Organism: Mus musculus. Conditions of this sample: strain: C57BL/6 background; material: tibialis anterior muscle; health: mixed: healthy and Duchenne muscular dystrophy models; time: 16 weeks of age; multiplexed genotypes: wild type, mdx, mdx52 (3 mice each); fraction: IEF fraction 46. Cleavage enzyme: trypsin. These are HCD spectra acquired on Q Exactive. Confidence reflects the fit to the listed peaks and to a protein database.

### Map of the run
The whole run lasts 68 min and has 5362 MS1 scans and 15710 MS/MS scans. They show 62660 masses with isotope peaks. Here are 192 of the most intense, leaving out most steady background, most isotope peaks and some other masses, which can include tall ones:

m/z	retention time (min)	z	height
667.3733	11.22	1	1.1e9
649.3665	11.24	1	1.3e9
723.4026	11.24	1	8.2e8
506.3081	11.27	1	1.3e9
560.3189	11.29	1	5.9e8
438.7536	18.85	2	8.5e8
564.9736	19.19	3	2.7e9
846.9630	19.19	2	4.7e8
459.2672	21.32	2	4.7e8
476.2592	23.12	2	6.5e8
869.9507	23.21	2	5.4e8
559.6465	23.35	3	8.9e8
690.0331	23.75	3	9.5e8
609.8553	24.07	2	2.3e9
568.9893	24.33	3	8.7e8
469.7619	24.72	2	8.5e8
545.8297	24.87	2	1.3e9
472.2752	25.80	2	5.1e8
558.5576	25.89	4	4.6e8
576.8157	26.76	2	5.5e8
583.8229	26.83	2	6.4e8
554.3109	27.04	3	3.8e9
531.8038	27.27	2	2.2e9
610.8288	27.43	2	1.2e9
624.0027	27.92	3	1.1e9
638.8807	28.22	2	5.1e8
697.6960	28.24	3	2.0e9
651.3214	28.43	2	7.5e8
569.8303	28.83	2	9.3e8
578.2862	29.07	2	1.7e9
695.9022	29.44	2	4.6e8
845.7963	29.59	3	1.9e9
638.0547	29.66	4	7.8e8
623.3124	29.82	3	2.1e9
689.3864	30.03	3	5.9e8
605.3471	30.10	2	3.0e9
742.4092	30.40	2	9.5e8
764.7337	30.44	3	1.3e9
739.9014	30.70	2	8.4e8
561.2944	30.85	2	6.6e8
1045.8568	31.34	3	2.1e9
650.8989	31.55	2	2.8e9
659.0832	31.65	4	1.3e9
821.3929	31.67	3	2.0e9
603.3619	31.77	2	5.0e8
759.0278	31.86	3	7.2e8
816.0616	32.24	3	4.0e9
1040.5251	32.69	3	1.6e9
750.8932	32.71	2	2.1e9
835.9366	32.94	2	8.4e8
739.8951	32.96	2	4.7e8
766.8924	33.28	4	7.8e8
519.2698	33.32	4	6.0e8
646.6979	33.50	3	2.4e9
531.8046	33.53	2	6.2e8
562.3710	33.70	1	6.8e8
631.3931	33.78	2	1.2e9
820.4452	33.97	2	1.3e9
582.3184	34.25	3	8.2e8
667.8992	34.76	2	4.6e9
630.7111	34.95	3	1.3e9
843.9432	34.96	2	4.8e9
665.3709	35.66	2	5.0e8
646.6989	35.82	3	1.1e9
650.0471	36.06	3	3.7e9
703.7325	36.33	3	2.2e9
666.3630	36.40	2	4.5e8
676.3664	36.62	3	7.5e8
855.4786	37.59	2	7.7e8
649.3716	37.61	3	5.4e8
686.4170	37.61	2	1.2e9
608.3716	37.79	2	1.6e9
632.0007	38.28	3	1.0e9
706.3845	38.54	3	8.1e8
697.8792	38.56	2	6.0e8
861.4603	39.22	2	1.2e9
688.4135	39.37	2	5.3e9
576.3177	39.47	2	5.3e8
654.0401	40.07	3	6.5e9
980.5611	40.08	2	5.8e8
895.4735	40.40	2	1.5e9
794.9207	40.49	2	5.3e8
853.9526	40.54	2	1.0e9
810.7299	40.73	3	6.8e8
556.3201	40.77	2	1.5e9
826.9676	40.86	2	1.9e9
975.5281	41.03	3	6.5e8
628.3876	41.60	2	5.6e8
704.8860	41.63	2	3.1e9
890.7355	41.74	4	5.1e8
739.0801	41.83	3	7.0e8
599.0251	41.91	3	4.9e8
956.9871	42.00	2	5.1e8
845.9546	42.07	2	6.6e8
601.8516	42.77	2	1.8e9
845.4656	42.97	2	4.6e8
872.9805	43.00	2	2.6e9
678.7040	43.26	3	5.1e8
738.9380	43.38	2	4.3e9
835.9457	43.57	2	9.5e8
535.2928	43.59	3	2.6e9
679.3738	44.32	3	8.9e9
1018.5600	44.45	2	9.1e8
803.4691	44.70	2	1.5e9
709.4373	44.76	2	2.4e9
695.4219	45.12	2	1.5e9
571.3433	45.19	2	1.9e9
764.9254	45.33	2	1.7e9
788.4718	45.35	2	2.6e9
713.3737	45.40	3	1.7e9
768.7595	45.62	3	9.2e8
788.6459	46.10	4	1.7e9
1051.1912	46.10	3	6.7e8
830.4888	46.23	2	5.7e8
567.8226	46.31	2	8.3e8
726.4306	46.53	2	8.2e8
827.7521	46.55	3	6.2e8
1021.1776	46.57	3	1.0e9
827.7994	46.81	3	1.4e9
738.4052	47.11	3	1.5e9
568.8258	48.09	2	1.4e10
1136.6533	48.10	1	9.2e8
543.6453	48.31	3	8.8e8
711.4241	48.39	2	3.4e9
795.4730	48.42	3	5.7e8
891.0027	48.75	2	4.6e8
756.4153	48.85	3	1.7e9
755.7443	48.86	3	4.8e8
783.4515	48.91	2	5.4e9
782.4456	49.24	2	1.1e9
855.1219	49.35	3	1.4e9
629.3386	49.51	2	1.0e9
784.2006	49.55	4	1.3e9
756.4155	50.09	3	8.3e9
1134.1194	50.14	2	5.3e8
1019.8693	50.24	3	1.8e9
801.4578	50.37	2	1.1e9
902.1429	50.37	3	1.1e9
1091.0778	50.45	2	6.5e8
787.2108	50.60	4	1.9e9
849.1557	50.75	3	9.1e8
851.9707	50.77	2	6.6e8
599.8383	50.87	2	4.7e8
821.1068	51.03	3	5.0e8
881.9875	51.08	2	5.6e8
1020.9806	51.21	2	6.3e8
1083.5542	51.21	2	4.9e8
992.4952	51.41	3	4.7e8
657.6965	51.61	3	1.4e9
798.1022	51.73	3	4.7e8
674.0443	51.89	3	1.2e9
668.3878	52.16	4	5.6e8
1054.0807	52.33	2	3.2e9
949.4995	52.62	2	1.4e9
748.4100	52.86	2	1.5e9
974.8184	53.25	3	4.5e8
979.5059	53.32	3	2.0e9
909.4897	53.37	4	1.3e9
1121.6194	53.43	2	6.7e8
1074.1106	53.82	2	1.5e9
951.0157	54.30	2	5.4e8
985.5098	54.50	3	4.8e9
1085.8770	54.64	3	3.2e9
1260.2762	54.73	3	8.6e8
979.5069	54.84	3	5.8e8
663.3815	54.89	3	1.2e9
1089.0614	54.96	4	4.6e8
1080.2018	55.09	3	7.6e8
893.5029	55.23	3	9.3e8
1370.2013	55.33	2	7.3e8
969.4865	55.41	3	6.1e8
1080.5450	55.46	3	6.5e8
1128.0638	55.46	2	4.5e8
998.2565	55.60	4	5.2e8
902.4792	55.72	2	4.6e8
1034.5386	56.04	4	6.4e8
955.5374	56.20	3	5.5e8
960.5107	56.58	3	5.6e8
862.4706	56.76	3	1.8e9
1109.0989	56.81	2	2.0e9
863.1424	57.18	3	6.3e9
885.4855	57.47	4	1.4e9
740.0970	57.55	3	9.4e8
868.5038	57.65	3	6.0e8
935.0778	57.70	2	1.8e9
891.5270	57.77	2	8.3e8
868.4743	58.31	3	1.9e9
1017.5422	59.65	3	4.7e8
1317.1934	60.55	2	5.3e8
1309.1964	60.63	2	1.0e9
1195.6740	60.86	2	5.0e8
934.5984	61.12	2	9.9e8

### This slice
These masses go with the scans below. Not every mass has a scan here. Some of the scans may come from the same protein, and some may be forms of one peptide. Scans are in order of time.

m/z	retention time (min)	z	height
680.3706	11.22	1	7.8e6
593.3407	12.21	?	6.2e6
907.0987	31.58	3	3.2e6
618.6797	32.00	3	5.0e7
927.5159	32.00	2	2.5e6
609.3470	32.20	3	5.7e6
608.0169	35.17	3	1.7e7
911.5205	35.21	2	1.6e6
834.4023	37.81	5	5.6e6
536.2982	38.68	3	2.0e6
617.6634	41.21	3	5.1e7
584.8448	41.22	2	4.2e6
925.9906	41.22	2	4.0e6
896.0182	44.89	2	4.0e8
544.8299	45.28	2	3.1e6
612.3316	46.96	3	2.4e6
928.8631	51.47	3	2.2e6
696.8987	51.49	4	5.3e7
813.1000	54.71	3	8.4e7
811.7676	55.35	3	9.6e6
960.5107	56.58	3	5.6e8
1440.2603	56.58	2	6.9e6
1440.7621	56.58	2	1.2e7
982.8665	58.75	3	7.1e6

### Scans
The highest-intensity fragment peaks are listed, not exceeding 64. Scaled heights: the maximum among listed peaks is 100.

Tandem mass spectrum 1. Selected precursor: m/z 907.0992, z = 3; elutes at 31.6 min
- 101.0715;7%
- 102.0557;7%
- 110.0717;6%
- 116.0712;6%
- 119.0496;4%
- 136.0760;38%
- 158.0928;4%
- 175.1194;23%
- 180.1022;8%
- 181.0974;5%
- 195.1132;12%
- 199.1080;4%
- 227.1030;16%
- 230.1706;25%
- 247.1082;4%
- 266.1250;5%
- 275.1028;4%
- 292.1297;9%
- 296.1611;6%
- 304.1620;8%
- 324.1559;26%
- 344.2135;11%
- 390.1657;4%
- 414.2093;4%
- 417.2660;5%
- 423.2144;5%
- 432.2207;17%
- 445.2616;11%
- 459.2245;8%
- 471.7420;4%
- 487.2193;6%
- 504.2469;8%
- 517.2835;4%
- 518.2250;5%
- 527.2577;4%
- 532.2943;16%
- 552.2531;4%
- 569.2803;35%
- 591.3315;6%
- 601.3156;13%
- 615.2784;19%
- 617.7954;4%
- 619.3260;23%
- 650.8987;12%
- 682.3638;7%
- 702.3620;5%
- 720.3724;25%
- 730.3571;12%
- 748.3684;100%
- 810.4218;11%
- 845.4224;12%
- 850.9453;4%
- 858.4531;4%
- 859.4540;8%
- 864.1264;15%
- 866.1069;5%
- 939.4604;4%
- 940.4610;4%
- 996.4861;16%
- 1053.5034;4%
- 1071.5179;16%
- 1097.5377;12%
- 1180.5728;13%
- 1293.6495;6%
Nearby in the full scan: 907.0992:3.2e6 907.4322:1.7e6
Top hit: [TMT6plex]-NTSSEPPEYQLM[Oxidation]TGEQIHQER (99%)
Source protein: Translation initiation factor IF-3, mitochondrial (Mtif3, Q9CZD5)
Interpreted peaks: 101.07 (Q immonium); 102.06 (E immonium); 110.07 (H immonium); 136.08 (Y immonium); 158.09 (y1-17); 175.12 (y1); 195.11 (int(PP)); 199.11 (int(EP-28)); 227.10 (int(EP)); 230.17 (cleaved tag); 266.13 (int(HQ)); 292.13 (int(YQ)); 304.16 (y2); 324.16 (int(EPP)); 344.21 (b1); 390.17 (int(PEY)); 414.21 (y3-18); 417.27 (a2); 432.22 (y3); 445.26 (b2); 487.22 (int(PPEY)); 518.23 (int(PEYQ)); 532.29 (b3); 552.25 (y4-17); 569.28 (y4); 591.33 (a4); 601.32 (b4-18); 615.28 (int(PPEYQ)); 619.33 (b4); 682.36 (y5); 720.37 (a5); 730.36 (b5-18); 748.37 (b5); 810.42 (y6); 845.42 (b6); 939.46 (y7); 940.46 (y7 13C); 996.49 (y8); 1053.50 (b8-18); 1071.52 (b8); 1097.54 (y9); 1180.57 (y10-64); 1293.65 (y11-64)

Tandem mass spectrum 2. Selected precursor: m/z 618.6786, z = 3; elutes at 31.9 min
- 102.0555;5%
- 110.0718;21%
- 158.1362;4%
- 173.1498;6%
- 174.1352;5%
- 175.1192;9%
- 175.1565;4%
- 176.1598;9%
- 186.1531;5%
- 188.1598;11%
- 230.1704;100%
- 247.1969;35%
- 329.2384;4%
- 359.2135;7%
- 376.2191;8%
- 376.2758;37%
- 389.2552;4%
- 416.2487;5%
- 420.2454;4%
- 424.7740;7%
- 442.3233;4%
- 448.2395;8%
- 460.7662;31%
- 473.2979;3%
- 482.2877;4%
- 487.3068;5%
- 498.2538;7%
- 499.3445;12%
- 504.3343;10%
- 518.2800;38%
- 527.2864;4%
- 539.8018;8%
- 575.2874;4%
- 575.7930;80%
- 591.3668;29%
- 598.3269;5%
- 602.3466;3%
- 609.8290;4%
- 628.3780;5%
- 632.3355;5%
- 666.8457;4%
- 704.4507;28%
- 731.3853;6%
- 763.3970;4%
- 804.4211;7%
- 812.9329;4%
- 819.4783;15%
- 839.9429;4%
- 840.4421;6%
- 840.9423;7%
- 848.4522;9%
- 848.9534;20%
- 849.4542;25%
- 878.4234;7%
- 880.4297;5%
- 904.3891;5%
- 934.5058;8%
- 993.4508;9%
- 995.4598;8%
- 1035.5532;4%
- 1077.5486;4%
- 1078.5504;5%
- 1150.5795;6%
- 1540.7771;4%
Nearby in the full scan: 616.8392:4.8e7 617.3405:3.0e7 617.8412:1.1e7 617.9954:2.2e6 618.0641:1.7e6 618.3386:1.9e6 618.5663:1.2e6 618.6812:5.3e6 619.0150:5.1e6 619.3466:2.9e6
Top hit: [TMT6plex]-W[Dioxidation]K[TMT6plex]DDDISQK[TMT6plex] (90%)
Source protein: Holocytochrome c-type synthase (Hccs, P53702)
Interpreted peaks: 230.17 (cleaved tag); 376.28 (y1); 420.25 (a1); 448.24 (b1); 460.77 (b3(2+)); 487.31 (y2-17); 504.33 (y2); 518.28 (b4(2+)); 575.79 (b5(2+)); 591.37 (y3); 632.34 (b6(2+)); 666.85 (b7-18(2+)); 704.45 (y4); 819.48 (y5); 934.51 (y6); 1035.55 (b4); 1150.58 (b5)

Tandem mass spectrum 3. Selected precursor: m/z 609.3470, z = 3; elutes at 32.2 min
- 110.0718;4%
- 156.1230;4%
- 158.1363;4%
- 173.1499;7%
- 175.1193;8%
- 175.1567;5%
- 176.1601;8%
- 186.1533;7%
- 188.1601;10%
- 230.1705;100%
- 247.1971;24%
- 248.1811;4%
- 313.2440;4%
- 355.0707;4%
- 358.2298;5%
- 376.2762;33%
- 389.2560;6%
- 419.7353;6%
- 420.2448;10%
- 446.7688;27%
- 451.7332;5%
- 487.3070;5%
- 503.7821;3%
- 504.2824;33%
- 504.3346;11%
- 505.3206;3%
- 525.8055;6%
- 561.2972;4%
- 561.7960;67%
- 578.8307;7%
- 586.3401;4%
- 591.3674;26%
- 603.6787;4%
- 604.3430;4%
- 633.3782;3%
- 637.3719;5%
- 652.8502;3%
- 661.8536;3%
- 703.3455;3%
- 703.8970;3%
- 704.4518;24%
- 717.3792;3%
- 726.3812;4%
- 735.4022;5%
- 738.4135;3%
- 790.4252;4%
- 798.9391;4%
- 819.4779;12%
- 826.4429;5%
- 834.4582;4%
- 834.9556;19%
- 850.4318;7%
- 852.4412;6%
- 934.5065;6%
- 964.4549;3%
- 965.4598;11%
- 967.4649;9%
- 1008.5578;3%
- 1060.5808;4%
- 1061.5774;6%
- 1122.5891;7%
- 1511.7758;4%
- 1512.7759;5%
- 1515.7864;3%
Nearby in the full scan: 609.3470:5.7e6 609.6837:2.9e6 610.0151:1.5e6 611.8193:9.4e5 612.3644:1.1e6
Relative to scan 2, the neutral mass is about 27.99 Da lighter. Recurring here: that scan's y1, y2, y3, y4, y5 and y6. Moved by the same mass, divided by the ion's charge: that scan's b1 to 420.24, b3(2+) to 446.77, b4(2+) to 504.28, b5 to 1122.59, b5(2+) to 561.80.
Top hit: [TMT6plex]-W[Trp->Kynurenin]K[TMT6plex]DDDISQK[TMT6plex] (90%)
Source protein: Holocytochrome c-type synthase (Hccs, P53702)
Interpreted peaks: 230.17 (cleaved tag); 376.28 (y1); 389.26 (b2(2+)); 420.24 (b1); 446.77 (b3(2+)); 487.31 (y2-17); 504.28 (b4(2+)); 504.33 (y2); 561.80 (b5(2+)); 591.37 (y3); 652.85 (b7-18(2+)); 661.85 (b7(2+)); 703.35 (int(K[TMT6plex]DDD)); 703.90 (y8(2+)); 704.45 (y4); 819.48 (y5); 934.51 (y6); 1122.59 (b5)

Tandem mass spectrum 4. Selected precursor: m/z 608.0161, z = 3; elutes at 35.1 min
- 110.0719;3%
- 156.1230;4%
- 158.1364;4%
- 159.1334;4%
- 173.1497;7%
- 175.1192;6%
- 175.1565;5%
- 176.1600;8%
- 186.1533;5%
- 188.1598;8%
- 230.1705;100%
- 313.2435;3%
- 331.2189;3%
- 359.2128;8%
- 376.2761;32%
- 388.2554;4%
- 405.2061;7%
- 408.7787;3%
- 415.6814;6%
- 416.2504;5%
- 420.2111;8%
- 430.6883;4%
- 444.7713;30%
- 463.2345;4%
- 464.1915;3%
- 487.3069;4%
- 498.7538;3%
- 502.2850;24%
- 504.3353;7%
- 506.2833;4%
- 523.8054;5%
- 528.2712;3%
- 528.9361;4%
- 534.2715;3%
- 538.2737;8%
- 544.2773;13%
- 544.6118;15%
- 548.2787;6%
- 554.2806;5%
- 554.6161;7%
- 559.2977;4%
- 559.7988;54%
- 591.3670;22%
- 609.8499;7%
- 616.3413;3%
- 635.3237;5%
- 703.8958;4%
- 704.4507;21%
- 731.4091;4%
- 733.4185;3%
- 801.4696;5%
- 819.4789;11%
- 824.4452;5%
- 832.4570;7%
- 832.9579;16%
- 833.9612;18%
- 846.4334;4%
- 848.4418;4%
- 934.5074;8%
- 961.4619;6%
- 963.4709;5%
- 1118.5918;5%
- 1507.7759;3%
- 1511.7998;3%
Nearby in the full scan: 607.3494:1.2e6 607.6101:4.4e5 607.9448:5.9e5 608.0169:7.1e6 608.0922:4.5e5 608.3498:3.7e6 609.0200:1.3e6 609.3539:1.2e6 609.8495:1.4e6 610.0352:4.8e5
Relative to scan 3, the neutral mass is about 3.99 Da lighter. The peaks in common include scan 3's y1, y2, y3, y4, y5, y6 and y8(2+). Shifted by that mass, divided by the ion's charge: scan 3's b1 to 416.25, b3(2+) to 444.77, b4(2+) to 502.29, b5 to 1118.59, b5(2+) to 559.80.
Top hit: [TMT6plex]-WK[TMT6plex]DDDISQK[TMT6plex] (99%)
Source protein: Holocytochrome c-type synthase (Hccs, P53702)
Interpreted peaks: 230.17 (cleaved tag); 376.28 (y1); 388.26 (a1); 416.25 (b1); 444.77 (b3(2+)); 487.31 (y2-17); 502.29 (b4(2+)); 504.34 (y2); 559.80 (b5(2+)); 591.37 (y3); 616.34 (b6(2+)); 703.90 (y8(2+)); 704.45 (y4); 801.47 (y5-18); 819.48 (y5); 934.51 (y6); 1118.59 (b5)

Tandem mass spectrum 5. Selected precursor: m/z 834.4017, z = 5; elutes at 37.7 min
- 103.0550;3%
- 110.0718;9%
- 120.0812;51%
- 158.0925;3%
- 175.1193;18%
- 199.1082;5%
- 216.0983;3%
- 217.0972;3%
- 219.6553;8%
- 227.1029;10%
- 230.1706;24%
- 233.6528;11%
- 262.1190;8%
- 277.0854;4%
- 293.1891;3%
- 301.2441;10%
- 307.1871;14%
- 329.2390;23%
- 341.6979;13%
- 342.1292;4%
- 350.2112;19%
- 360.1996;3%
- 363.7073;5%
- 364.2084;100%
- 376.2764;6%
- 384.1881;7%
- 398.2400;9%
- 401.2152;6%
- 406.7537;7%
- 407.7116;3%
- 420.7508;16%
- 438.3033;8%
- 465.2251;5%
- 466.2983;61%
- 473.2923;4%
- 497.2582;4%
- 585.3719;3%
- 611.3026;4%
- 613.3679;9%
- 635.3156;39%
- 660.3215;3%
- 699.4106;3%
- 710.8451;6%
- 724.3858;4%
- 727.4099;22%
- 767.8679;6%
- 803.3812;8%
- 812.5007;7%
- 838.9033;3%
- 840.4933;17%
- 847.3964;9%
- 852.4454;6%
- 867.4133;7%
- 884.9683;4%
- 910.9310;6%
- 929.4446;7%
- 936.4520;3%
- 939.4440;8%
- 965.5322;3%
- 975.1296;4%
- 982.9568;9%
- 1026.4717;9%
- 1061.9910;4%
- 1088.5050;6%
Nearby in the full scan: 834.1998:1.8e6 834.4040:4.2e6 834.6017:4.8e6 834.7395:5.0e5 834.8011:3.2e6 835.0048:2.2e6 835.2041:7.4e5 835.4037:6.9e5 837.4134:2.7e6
Top hit: [TMT6plex]-VHFNLPEDDK[TMT6plex]DM[Oxidation]EASSGSGAANTSQTRPN[Deamidated]SFPER at M+1 (90%)
Source protein: Myopalladin (Mypn, Q5DTJ9)
Interpreted peaks: 110.07 (H immonium); 120.08 (F immonium); 158.09 (y1-17); 175.12 (y1); 199.11 (int(PE-28)); 216.10 (int(NT)); 227.10 (int(PE)); 230.17 (cleaved tag); 233.65 (b2(2+)); 262.12 (int(FN)); 277.09 (int(M[Oxidation]E)); 301.24 (a1); 307.19 (b3(2+)); 329.24 (b1); 342.13 (int(PED)); 364.21 (b4(2+)); 384.19 (y3-17); 401.22 (y3); 420.75 (b5(2+)); 438.30 (a2); 466.30 (b2); 473.29 (int(DK[TMT6plex])); 585.37 (a3); 613.37 (b3); 635.32 (y5); 660.32 (y11(2+)); 699.41 (a4); 710.85 (y12(2+)); 727.41 (b4); 767.87 (y13(2+)); 803.38 (y14(2+)); 812.50 (a5); 838.90 (y15(2+)); 840.49 (b5); 847.40 (y7); 867.41 (y16(2+)); 884.97 (b11(2+)); 910.93 (y17(2+)); 929.44 (int(PEDDK[TMT6plex]D)); 939.44 (y18(2+)); 982.96 (y19(2+)); 1026.47 (y20(2+)); 1061.99 (y21(2+))

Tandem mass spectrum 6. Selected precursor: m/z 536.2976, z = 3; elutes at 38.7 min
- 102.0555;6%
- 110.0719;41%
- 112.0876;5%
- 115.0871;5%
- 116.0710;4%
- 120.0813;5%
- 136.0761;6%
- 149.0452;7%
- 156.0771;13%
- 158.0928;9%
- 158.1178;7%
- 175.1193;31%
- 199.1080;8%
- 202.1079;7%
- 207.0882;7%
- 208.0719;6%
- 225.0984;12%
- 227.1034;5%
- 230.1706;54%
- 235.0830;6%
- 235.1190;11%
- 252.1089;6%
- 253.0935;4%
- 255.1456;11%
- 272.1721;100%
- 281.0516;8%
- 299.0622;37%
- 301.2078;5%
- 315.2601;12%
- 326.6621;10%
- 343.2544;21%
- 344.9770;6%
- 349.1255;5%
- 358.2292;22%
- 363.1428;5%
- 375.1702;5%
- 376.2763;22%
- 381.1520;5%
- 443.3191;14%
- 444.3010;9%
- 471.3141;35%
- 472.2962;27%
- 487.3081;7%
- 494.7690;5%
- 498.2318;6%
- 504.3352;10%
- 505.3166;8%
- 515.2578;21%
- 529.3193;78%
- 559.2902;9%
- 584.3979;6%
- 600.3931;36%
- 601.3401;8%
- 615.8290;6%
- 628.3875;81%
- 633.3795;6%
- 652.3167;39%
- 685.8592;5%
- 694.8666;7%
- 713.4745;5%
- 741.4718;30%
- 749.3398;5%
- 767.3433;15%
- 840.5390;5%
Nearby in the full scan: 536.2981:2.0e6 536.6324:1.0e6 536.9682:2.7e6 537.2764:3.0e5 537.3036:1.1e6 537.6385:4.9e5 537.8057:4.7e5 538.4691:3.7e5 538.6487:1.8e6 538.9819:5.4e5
Top hit: [TMT6plex]-LEGVLVN[Deamidated]HNEPR (99%)
Source protein: Myopalladin (Mypn, Q5DTJ9)
Interpreted peaks: 102.06 (E immonium); 110.07 (H immonium); 112.09 (R-17 immonium); 158.09 (y1-17); 175.12 (y1); 199.11 (int(EP-28)); 225.10 (int(N[Deamidated]H-28)); 227.10 (int(EP)); 230.17 (cleaved tag); 252.11 (int(HN)); 253.09 (int(N[Deamidated]H)); 255.15 (y2-17); 272.17 (y2); 315.26 (a1); 326.66 (y5(2+)); 343.25 (b1); 363.14 (int(HNE-18)); 375.17 (y6-18(2+)); 381.15 (int(HNE)); 444.30 (a2); 472.30 (b2); 498.23 (y4-17); 515.26 (y4); 529.32 (b3); 559.29 (y10-18(2+)); 600.39 (a4); 628.39 (b4); 652.32 (y5); 713.47 (a5); 741.47 (b5); 749.34 (y6-18); 767.34 (y6); 840.54 (b6)

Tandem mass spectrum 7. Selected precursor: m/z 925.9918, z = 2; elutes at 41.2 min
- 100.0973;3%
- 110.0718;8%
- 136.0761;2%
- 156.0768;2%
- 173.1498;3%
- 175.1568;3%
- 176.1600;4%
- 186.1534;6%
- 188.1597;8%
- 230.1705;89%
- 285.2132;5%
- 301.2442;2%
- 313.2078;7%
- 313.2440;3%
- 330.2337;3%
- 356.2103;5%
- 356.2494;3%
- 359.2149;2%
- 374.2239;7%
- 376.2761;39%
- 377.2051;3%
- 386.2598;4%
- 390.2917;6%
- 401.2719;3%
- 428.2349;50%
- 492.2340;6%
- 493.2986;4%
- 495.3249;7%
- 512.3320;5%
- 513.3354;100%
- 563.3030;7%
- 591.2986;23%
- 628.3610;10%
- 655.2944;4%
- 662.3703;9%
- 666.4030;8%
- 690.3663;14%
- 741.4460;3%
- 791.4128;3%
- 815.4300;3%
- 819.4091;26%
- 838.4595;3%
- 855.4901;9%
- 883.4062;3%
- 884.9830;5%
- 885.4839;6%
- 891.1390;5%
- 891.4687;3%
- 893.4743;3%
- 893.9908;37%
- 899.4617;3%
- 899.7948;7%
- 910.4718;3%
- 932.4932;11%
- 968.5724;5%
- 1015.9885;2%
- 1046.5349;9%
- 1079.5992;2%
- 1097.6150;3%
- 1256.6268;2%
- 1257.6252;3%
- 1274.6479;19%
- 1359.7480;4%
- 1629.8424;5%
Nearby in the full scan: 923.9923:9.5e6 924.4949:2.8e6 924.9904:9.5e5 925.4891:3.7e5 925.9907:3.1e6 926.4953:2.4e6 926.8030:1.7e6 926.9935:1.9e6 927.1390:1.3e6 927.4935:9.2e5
Top hit: [TMT6plex]-M[Oxidation]DYVEINIDHK[TMT6plex] (99%)
Source protein: Vigilin (Hdlbp, Q8VDJ3)
Interpreted peaks: 110.07 (H immonium); 136.08 (Y immonium); 230.17 (cleaved tag); 376.28 (y1); 377.21 (b1); 428.23 (b2-64); 492.23 (b2); 495.32 (y2-18); 513.34 (y2); 591.30 (b3-64); 628.36 (y3); 655.29 (b3); 690.37 (b4-64); 741.45 (y4); 819.41 (b5-64); 838.46 (y5-17); 855.49 (y5); 883.41 (b5); 893.99 (precursor-64(2+)); 932.49 (b6-64); 968.57 (y6); 1046.53 (b7-64); 1079.60 (y7-18); 1097.62 (y7); 1274.65 (b9-64); 1359.75 (y9)

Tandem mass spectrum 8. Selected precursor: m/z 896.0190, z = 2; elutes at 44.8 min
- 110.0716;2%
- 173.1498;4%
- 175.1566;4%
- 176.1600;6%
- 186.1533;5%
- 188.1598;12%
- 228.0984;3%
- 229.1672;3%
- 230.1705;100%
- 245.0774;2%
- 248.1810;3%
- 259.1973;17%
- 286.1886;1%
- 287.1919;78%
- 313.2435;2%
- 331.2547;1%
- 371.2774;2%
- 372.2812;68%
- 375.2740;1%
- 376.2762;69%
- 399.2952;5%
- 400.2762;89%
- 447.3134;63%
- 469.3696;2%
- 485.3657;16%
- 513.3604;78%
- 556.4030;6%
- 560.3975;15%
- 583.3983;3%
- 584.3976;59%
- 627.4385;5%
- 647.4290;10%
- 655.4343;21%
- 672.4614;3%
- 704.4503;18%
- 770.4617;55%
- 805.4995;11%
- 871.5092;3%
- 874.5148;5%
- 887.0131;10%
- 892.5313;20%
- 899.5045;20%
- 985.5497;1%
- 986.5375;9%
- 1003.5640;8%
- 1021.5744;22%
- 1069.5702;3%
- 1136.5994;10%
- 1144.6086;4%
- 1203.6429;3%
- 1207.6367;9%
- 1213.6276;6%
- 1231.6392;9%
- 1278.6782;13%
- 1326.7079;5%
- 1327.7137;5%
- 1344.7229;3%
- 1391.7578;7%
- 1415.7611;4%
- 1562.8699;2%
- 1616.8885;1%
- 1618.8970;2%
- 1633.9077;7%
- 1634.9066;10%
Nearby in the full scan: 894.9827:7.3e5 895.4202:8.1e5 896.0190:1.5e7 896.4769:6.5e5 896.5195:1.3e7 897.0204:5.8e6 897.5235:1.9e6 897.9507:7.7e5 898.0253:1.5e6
Top hit: [TMT6plex]-GILAADESTGSIAK[TMT6plex] (99%)
Source protein: Fructose-bisphosphate aldolase A (Aldoa, P05064)
Interpreted peaks: 230.17 (cleaved tag); 245.08 (int(DE)); 259.20 (a1); 287.19 (b1); 372.28 (a2); 376.28 (y1); 400.28 (b2); 447.31 (y2); 485.37 (a3); 513.36 (b3); 556.40 (a4); 560.40 (y3); 584.40 (b4); 627.44 (a5); 647.43 (y4); 655.43 (b5); 704.45 (y5); 770.46 (b6); 805.50 (y6); 871.51 (a7); 874.51 (y7-18); 887.01 (precursor-18(2+)); 892.53 (y7); 899.50 (b7); 986.54 (b8); 1003.56 (y8-18); 1021.57 (y8); 1069.57 (b9-18); 1136.60 (y9); 1144.61 (b10); 1203.64 (a11); 1207.64 (y10); 1213.63 (b11-18); 1231.64 (b11); 1278.68 (y11); 1326.71 (b12-18); 1327.71 (b12-18 13C); 1344.72 (b12); 1391.76 (y12); 1415.76 (b13)

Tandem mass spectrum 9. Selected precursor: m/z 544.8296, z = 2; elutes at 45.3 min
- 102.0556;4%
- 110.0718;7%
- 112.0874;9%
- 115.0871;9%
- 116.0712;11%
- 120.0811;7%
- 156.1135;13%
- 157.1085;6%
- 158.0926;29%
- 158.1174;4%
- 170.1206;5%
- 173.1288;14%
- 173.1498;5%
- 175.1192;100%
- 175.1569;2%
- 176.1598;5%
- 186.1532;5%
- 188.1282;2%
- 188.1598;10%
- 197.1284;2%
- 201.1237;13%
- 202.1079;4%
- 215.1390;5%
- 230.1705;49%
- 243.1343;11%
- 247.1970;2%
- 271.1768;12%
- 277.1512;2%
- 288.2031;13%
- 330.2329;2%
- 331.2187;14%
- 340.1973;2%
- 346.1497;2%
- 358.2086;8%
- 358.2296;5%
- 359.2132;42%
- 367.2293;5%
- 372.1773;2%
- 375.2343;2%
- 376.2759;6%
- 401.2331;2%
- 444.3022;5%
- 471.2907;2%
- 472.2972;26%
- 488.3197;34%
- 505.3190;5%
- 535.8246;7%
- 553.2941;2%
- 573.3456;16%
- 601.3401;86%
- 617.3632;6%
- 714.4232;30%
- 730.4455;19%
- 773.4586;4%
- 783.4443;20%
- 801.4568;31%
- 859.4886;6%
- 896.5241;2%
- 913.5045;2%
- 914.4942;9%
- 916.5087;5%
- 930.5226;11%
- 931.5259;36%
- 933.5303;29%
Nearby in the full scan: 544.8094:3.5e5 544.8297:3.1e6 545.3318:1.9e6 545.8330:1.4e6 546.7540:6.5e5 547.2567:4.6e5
Top hit: [TMT6plex]-ELEISLR (99%)
Source protein: Formin-like protein 3 (Fmnl3, Q6ZPF4) (or a close relative)
Interpreted peaks: 102.06 (E immonium); 112.09 (R-17 immonium); 157.11 (y1-18); 158.09 (y1-17); 173.13 (int(IS-28)); 175.12 (y1); 201.12 (int(IS)); 215.14 (int(LE-28)); 230.17 (cleaved tag); 243.13 (int(LE)); 271.18 (y2-17); 288.20 (y2); 331.22 (a1); 358.21 (y3-17); 359.21 (b1); 375.23 (y3); 444.30 (a2); 471.29 (y4-17); 472.30 (b2); 488.32 (y4); 535.82 (precursor-18(2+)); 573.35 (a3); 601.34 (b3); 617.36 (y5); 714.42 (b4); 730.45 (y6); 773.46 (a5); 783.44 (b5-18); 801.46 (b5); 896.52 (b6-18)

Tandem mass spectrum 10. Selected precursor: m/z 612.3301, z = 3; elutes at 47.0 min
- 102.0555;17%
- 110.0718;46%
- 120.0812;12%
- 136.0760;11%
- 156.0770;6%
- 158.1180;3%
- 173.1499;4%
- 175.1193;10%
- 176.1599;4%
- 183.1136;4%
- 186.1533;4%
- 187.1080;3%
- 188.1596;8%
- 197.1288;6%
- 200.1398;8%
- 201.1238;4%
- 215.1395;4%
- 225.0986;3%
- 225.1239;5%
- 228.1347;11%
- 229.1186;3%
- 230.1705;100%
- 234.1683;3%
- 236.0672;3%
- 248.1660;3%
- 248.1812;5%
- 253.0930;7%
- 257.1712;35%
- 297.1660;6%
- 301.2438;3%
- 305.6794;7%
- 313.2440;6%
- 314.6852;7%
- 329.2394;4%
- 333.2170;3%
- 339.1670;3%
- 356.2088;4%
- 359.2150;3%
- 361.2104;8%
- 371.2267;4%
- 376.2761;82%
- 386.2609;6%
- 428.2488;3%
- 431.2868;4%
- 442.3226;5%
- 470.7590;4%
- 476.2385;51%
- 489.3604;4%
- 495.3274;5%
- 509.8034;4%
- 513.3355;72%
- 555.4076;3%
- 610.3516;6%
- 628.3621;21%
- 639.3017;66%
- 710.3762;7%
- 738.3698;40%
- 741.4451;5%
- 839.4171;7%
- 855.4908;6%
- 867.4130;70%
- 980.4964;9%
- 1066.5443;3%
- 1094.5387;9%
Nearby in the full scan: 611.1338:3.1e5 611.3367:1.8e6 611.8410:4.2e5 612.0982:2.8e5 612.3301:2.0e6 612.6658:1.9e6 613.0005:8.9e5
Relative to scan 7, the neutral mass is about 16.00 Da lighter. Recurring here: scan 7's y1, y2, y3, y4 and y5. Shifted by that mass: that scan's b1 to 361.21, b2 to 476.24, b3 to 639.30, b5 to 867.41.
Top hit: [TMT6plex]-MDYVEINIDHK[TMT6plex] (99%)
Source protein: Vigilin (Hdlbp, Q8VDJ3)
Interpreted peaks: 102.06 (E immonium); 110.07 (H immonium); 136.08 (Y immonium); 200.14 (int(IN-28)); 201.12 (int(VE-28)); 225.10 (int(DH-28)); 228.13 (int(IN)); 229.12 (int(VE)); 230.17 (cleaved tag); 253.09 (int(DH)); 257.17 (y2(2+)); 305.68 (y3-18(2+)); 314.69 (y3(2+)); 333.22 (a1); 361.21 (b1); 371.23 (y4(2+)); 376.28 (y1); 428.25 (y5(2+)); 476.24 (b2); 495.33 (y2-18); 513.34 (y2); 610.35 (y3-18); 628.36 (y3); 639.30 (b3); 710.38 (a4); 738.37 (b4); 741.45 (y4); 839.42 (a5); 855.49 (y5); 867.41 (b5); 980.50 (b6); 1066.54 (a7); 1094.54 (b7)

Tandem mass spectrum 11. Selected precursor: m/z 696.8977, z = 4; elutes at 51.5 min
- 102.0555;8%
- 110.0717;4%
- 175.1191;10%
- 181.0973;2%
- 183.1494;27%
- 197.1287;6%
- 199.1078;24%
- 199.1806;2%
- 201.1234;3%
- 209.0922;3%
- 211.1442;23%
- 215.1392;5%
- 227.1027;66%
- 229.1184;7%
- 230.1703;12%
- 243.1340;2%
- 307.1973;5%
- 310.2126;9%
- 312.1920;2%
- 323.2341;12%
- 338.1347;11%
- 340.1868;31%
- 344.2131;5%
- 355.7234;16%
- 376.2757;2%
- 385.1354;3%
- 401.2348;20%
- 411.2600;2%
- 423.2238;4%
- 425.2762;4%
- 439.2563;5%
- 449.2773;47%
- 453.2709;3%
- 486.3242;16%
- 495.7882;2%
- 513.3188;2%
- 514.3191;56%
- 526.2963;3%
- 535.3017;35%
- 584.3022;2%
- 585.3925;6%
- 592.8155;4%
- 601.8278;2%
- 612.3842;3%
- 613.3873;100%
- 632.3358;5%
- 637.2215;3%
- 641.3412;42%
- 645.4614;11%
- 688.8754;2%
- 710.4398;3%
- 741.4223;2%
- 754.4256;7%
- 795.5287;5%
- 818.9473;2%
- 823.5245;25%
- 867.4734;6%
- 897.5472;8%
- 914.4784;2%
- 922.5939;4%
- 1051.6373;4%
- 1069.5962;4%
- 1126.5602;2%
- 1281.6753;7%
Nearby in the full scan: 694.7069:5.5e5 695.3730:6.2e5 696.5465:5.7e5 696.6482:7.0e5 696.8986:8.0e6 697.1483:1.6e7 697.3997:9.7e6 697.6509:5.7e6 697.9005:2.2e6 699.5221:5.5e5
Top hit: [TMT6plex]-NGIVPIVEPEILPDGDHDLK[TMT6plex]R (99%)
Source protein: Fructose-bisphosphate aldolase A (Aldoa, P05064) (or a close relative)
Interpreted peaks: 102.06 (E immonium); 110.07 (H immonium); 175.12 (y1); 183.15 (int(PI-28)); 197.13 (int(VP)); 199.11 (int(EP-28)); 201.12 (int(VE-28)); 209.09 (int(EP-18)); 211.14 (int(PI)); 215.14 (int(EI-28)); 227.10 (int(EP)); 229.12 (int(VE)); 230.17 (cleaved tag); 243.13 (int(EI)); 310.21 (int(IVP)); 323.23 (y3(2+)); 340.19 (int(PEI)); 344.21 (b1); 385.14 (int(PDGD)); 401.23 (b2); 439.26 (int(PIVE)); 449.28 (y5(2+)); 453.27 (int(PEIL)); 486.32 (a3); 514.32 (b3); 526.30 (y7-18(2+)); 535.30 (y7(2+)); 584.30 (y8-17(2+)); 585.39 (a4); 592.82 (y8(2+)); 613.39 (b4); 632.34 (y9-18(2+)); 637.22 (int(PDGDHD)); 641.34 (y9(2+)); 645.46 (y3); 688.88 (y10-18(2+)); 710.44 (b5); 754.43 (y11(2+)); 795.53 (a6); 818.95 (y12(2+)); 823.52 (b6); 867.47 (y13(2+)); 897.55 (y5); 922.59 (b7); 1051.64 (b8); 1069.60 (y7); 1281.68 (y9)

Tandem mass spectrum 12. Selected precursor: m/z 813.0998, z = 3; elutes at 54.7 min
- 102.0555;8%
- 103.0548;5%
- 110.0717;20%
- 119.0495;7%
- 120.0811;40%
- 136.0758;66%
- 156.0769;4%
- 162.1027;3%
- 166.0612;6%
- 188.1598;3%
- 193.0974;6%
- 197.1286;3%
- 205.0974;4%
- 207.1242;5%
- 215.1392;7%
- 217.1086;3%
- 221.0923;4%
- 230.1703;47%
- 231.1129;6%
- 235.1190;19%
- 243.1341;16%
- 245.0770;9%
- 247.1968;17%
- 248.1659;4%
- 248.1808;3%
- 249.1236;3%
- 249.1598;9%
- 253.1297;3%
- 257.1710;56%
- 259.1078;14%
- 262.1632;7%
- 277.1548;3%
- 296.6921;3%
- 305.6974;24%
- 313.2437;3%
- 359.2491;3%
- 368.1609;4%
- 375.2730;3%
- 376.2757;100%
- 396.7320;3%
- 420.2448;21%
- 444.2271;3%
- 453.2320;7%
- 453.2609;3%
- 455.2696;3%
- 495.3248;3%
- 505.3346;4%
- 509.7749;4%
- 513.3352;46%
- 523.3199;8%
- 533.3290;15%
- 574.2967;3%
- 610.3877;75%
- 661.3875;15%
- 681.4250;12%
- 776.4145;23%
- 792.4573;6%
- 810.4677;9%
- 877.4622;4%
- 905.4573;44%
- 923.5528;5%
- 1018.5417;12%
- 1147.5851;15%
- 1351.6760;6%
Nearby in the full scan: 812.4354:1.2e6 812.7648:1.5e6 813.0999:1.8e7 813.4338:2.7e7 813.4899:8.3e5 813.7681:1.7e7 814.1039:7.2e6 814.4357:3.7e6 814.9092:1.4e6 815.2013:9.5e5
Top hit: [TMT6plex]-W[Trp->Kynurenin]IQDEIEFGYIEAPHK[TMT6plex] (90%)
Source protein: Protein-arginine deiminase type-2 (Padi2, Q08642)
Interpreted peaks: 102.06 (E immonium); 110.07 (H immonium); 120.08 (F immonium); 136.08 (Y immonium); 193.10 (int(GY-28)); 205.10 (int(FG)); 207.12 (int(PH-28)); 215.14 (int(EI-28)); 221.09 (int(GY)); 230.17 (cleaved tag); 235.12 (int(PH)); 243.13 (int(EI)); 245.08 (int(DE)); 249.16 (int(YI-28)); 257.17 (y2(2+)); 277.15 (int(YI)); 305.70 (y3(2+)); 359.25 (y1-17); 368.16 (int(FGY)); 376.28 (y1); 396.73 (y5-18(2+)); 420.24 (b1); 495.32 (y2-18); 505.33 (a2); 513.34 (y2); 533.33 (b2); 610.39 (y3); 661.39 (b3); 681.43 (y4); 776.41 (b4); 792.46 (y5-18); 810.47 (y5); 877.46 (a5); 905.46 (b5); 923.55 (y6); 1018.54 (b6); 1147.59 (b7); 1351.68 (b9)

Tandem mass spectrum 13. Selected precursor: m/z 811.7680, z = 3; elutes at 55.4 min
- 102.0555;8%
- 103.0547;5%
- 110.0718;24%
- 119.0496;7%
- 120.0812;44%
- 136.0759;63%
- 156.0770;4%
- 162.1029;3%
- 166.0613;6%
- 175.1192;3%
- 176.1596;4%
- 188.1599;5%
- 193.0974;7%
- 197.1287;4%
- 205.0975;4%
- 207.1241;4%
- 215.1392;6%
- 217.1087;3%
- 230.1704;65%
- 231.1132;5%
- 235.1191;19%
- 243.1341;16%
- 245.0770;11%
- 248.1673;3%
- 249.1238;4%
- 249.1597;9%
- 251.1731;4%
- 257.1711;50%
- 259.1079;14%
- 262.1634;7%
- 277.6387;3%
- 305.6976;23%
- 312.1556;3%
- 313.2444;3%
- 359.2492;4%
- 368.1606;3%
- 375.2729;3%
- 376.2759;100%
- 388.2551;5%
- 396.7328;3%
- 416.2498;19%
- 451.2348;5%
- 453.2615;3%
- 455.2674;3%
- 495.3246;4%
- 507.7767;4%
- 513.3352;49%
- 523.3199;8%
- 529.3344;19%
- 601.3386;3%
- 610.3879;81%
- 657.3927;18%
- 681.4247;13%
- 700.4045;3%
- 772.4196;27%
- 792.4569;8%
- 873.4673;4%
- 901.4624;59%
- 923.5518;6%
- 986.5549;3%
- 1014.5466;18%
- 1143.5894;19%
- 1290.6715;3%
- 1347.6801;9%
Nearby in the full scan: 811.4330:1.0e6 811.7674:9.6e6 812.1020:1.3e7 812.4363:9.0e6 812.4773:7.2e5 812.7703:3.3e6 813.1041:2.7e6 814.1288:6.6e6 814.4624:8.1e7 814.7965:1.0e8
Compared with scan 12, the neutral mass is about 4.00 Da lighter. Recurring here: scan 12's y1, y2, y2(2+), y3, y3(2+), y4 and y6. Moved by the same mass: scan 12's b1 to 416.25, b2 to 529.33, b3 to 657.39, b4 to 772.42, b5 to 901.46.
Top hit: [TMT6plex]-WIQDEIEFGYIEAPHK[TMT6plex] (99%)
Source protein: Protein-arginine deiminase type-2 (Padi2, Q08642)
Interpreted peaks: 102.06 (E immonium); 110.07 (H immonium); 120.08 (F immonium); 136.08 (Y immonium); 205.10 (int(FG)); 207.12 (int(PH-28)); 215.14 (int(EI-28)); 230.17 (cleaved tag); 235.12 (int(PH)); 243.13 (int(EI)); 245.08 (int(DE)); 257.17 (y2(2+)); 305.70 (y3(2+)); 359.25 (y1-17); 368.16 (int(FGY)); 376.28 (y1); 388.26 (a1); 396.73 (y5-18(2+)); 416.25 (b1); 495.32 (y2-18); 513.34 (y2); 529.33 (b2); 610.39 (y3); 657.39 (b3); 681.42 (y4); 772.42 (b4); 792.46 (y5-18); 873.47 (a5); 901.46 (b5); 923.55 (y6); 986.55 (a6); 1014.55 (b6); 1143.59 (b7); 1347.68 (b9)

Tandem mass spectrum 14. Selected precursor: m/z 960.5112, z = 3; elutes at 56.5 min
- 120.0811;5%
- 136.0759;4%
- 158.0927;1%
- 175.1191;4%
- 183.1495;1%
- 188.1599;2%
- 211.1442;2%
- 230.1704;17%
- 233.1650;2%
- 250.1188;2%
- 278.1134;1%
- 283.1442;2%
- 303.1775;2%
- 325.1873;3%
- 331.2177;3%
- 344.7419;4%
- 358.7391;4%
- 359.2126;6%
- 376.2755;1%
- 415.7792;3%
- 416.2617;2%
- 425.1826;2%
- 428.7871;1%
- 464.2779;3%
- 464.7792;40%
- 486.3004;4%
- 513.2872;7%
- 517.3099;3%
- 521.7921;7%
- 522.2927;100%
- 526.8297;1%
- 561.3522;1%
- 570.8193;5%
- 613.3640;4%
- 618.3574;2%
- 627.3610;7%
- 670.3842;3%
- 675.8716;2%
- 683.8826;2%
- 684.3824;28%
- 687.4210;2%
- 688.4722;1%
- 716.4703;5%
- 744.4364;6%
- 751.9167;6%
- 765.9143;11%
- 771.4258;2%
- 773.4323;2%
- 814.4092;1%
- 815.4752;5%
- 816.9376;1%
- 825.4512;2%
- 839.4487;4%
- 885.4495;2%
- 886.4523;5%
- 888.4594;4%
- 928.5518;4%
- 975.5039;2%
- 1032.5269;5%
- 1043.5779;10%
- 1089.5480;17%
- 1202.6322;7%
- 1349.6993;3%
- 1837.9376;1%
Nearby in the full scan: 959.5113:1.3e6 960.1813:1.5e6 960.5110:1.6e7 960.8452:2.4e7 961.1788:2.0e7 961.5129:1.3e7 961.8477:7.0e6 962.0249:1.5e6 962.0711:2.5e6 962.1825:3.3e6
Top hit: [TMT6plex]-EK[TMT6plex]PDDPLNYFIGGC[Carbamidomethyl]AGGLTLGAR (99%)
Source protein: NADH dehydrogenase [ubiquinone] 1 alpha subcomplex subunit 11 (Ndufa11, Q9D8B4)
Interpreted peaks: 120.08 (F immonium); 136.08 (Y immonium); 158.09 (y1-17); 175.12 (y1); 183.15 (int(PL-28)); 211.14 (int(PL)); 230.17 (cleaved tag); 250.12 (int(NY-28)); 278.11 (int(NY)); 303.18 (y3); 325.19 (int(PLN)); 331.22 (a1); 358.74 (b2(2+)); 359.21 (b1); 416.26 (y4); 425.18 (int(NYF)); 464.78 (b4(2+)); 513.29 (b5-18(2+)); 517.31 (y5); 522.29 (b5(2+)); 570.82 (b6(2+)); 613.36 (y6-17); 618.36 (b7-18(2+)); 627.36 (b7(2+)); 670.38 (y7-17); 675.87 (b8-17(2+)); 684.38 (b8(2+)); 687.42 (y7); 688.47 (a2); 716.47 (b2); 744.44 (y8); 765.91 (b9(2+)); 815.48 (y9); 839.45 (b10(2+)); 928.55 (b4); 975.50 (y10); 1032.53 (y11); 1043.58 (b5); 1089.55 (y12); 1202.63 (y13); 1349.70 (y14)

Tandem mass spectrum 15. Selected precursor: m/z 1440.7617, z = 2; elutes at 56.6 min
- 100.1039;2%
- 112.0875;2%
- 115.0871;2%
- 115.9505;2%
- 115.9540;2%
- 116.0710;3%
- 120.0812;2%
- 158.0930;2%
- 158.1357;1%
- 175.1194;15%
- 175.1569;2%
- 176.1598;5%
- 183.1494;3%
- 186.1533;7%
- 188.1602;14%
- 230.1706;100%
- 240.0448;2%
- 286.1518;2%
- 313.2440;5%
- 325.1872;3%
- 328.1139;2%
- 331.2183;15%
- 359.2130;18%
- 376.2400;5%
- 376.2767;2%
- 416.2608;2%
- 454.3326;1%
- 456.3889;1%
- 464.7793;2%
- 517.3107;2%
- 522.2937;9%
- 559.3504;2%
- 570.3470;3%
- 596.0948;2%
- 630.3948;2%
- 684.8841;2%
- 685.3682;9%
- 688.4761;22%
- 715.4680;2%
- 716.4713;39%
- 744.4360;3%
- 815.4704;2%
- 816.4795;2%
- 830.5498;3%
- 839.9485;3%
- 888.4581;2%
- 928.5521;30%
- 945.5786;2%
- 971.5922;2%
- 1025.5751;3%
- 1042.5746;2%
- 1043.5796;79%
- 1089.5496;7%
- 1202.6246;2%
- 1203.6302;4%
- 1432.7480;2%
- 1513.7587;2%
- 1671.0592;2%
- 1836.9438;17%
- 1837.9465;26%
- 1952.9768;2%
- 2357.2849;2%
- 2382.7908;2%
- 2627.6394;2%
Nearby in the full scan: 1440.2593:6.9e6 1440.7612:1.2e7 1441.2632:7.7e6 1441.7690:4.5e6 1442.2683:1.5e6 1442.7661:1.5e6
Top hit: [TMT6plex]-EK[TMT6plex]PDDPLNYFIGGC[Carbamidomethyl]AGGLTLGAR at M+1 (90%) / [TMT6plex]-EK[TMT6plex]PDDPLN[Deamidated]YFIGGC[Carbamidomethyl]AGGLTLGAR (5%)
The extra dalton could be deamidation or an isotope peak.
Source protein: NADH dehydrogenase [ubiquinone] 1 alpha subcomplex subunit 11 (Ndufa11, Q9D8B4)
Interpreted peaks for the leading candidate: 112.09 (R-17 immonium); 120.08 (F immonium); 158.09 (y1-17); 175.12 (y1); 230.17 (cleaved tag); 286.15 (y3-17); 325.19 (int(PLN)); 328.11 (int(PDD)); 331.22 (a1); 359.21 (b1); 416.26 (y4); 517.31 (y5); 570.35 (int(K[TMT6plex]PD)); 630.39 (y6); 685.37 (int(K[TMT6plex]PDD)); 688.48 (a2); 716.47 (b2); 744.44 (y8); 815.47 (y9); 816.48 (y9 13C); 928.55 (b4); 1025.58 (b5-18); 1043.58 (b5); 1089.55 (y12); 1202.62 (y13); 1203.63 (y13 13C); 1836.94 (y18); 1837.95 (y18 13C)

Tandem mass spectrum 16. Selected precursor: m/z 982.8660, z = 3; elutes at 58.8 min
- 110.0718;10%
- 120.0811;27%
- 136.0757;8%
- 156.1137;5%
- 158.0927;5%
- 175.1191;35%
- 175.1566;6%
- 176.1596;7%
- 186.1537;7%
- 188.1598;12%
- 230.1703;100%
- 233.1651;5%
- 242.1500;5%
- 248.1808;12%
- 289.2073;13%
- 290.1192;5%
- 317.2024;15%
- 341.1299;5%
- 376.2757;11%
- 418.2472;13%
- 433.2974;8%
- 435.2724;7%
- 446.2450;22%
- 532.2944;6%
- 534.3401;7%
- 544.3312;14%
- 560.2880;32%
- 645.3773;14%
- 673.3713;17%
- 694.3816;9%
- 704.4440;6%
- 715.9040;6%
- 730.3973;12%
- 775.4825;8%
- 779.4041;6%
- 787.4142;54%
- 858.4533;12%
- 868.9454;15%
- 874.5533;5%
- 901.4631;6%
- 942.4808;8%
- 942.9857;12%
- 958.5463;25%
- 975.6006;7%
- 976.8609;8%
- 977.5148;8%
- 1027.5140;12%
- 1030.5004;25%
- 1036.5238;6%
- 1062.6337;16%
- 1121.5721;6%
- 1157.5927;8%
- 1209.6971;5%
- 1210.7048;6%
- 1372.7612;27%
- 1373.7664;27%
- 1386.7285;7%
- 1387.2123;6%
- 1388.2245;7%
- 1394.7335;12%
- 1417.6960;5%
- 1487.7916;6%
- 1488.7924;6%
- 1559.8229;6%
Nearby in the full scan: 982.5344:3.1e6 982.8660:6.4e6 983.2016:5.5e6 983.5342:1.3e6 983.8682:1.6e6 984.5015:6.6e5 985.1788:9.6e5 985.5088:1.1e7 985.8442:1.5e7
Top hit: [TMT6plex]-SENLGQGDK[TMT6plex]ADYFSTVAAVVFLR at M+1 (90%)
Source protein: Replication protein A 70 kDa DNA-binding subunit (Rpa1, Q8VEE4)
Interpreted peaks: 120.08 (F immonium); 136.08 (Y immonium); 158.09 (y1-17); 175.12 (y1); 230.17 (cleaved tag); 242.15 (int(VAA)); 289.21 (a1); 317.20 (b1); 418.25 (a2); 435.27 (y3); 446.25 (b2); 532.29 (a3); 534.34 (y4); 544.33 (int(DK[TMT6plex]A)); 560.29 (b3); 645.38 (a4); 673.37 (b4); 694.38 (b9(2+)); 704.44 (y6); 730.40 (b5); 775.48 (y7); 787.41 (b11(2+)); 858.45 (b6); 868.95 (b12(2+)); 874.55 (y8); 942.48 (b13(2+)); 942.99 (b13(2+) 13C); 958.55 (y15(2+)); 975.60 (y9); 976.86 (precursor-17(3+)); 1027.51 (b15-18(2+)); 1030.50 (b8); 1036.52 (b15(2+)); 1062.63 (y10); 1121.57 (b17(2+)); 1209.70 (y11); 1210.70 (y11 13C); 1372.76 (y12); 1373.77 (y12 13C); 1487.79 (y13); 1488.79 (y13 13C)

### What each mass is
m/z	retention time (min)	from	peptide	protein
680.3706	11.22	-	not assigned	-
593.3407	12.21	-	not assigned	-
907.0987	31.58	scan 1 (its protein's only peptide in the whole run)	[TMT6plex]-NTSSEPPEYQLM[Oxidation]TGEQIHQER	Mtif3 (rests on one peptide)
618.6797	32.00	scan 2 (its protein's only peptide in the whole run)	[TMT6plex]-W[Dioxidation]K[TMT6plex]DDDISQK[TMT6plex]	Hccs (rests on one peptide)
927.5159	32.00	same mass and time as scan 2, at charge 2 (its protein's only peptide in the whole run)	[TMT6plex]-W[Dioxidation]K[TMT6plex]DDDISQK[TMT6plex]	Hccs (rests on one peptide)
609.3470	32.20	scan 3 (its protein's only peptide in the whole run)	[TMT6plex]-W[Trp->Kynurenin]K[TMT6plex]DDDISQK[TMT6plex]	Hccs (rests on one peptide)
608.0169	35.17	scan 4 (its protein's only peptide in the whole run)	[TMT6plex]-WK[TMT6plex]DDDISQK[TMT6plex]	Hccs (rests on one peptide)
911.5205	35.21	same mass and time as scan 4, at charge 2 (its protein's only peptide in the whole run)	[TMT6plex]-WK[TMT6plex]DDDISQK[TMT6plex]	Hccs (rests on one peptide)
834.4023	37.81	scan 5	[TMT6plex]-VHFNLPEDDK[TMT6plex]DM[Oxidation]EASSGSGAANTSQTRPN[Deamidated]SFPER at M+1	Mypn
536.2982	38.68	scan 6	[TMT6plex]-LEGVLVN[Deamidated]HNEPR	Mypn
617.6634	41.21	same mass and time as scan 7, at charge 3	[TMT6plex]-M[Oxidation]DYVEINIDHK[TMT6plex]	Hdlbp
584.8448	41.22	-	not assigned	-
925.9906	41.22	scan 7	[TMT6plex]-M[Oxidation]DYVEINIDHK[TMT6plex]	Hdlbp
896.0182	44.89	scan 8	[TMT6plex]-GILAADESTGSIAK[TMT6plex]	Aldoa
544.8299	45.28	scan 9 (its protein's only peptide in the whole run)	[TMT6plex]-ELEISLR	Fmnl3 (or a close relative) (rests on one peptide)
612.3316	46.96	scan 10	[TMT6plex]-MDYVEINIDHK[TMT6plex]	Hdlbp
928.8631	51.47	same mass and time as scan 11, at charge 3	[TMT6plex]-NGIVPIVEPEILPDGDHDLK[TMT6plex]R	Aldoa (or a close relative)
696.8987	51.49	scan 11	[TMT6plex]-NGIVPIVEPEILPDGDHDLK[TMT6plex]R	Aldoa (or a close relative)
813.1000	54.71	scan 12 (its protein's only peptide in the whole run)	[TMT6plex]-W[Trp->Kynurenin]IQDEIEFGYIEAPHK[TMT6plex]	Padi2 (rests on one peptide)
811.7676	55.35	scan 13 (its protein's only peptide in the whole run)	[TMT6plex]-WIQDEIEFGYIEAPHK[TMT6plex]	Padi2 (rests on one peptide)
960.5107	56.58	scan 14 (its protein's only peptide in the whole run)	[TMT6plex]-EK[TMT6plex]PDDPLNYFIGGC[Carbamidomethyl]AGGLTLGAR	Ndufa11 (rests on one peptide)
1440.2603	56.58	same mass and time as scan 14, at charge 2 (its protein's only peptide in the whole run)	[TMT6plex]-EK[TMT6plex]PDDPLNYFIGGC[Carbamidomethyl]AGGLTLGAR	Ndufa11 (rests on one peptide)
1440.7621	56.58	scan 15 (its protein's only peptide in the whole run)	[TMT6plex]-EK[TMT6plex]PDDPLNYFIGGC[Carbamidomethyl]AGGLTLGAR at M+1	Ndufa11 (rests on one peptide)
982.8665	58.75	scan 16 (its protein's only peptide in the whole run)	[TMT6plex]-SENLGQGDK[TMT6plex]ADYFSTVAAVVFLR at M+1	Rpa1 (rests on one peptide)

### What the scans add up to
- Scans 5 and 6: 2 peptides of Myopalladin (Mypn, Q5DTJ9). These scans cover residues 575-586 and 595-628 of its 1315 residues.
- Scans 8 and 11: 2 peptides of Fructose-bisphosphate aldolase A (Aldoa, P05064). These scans cover residues 29-42 and 181-201 of its 364 residues. 1 of the peptides could also come from a close relative.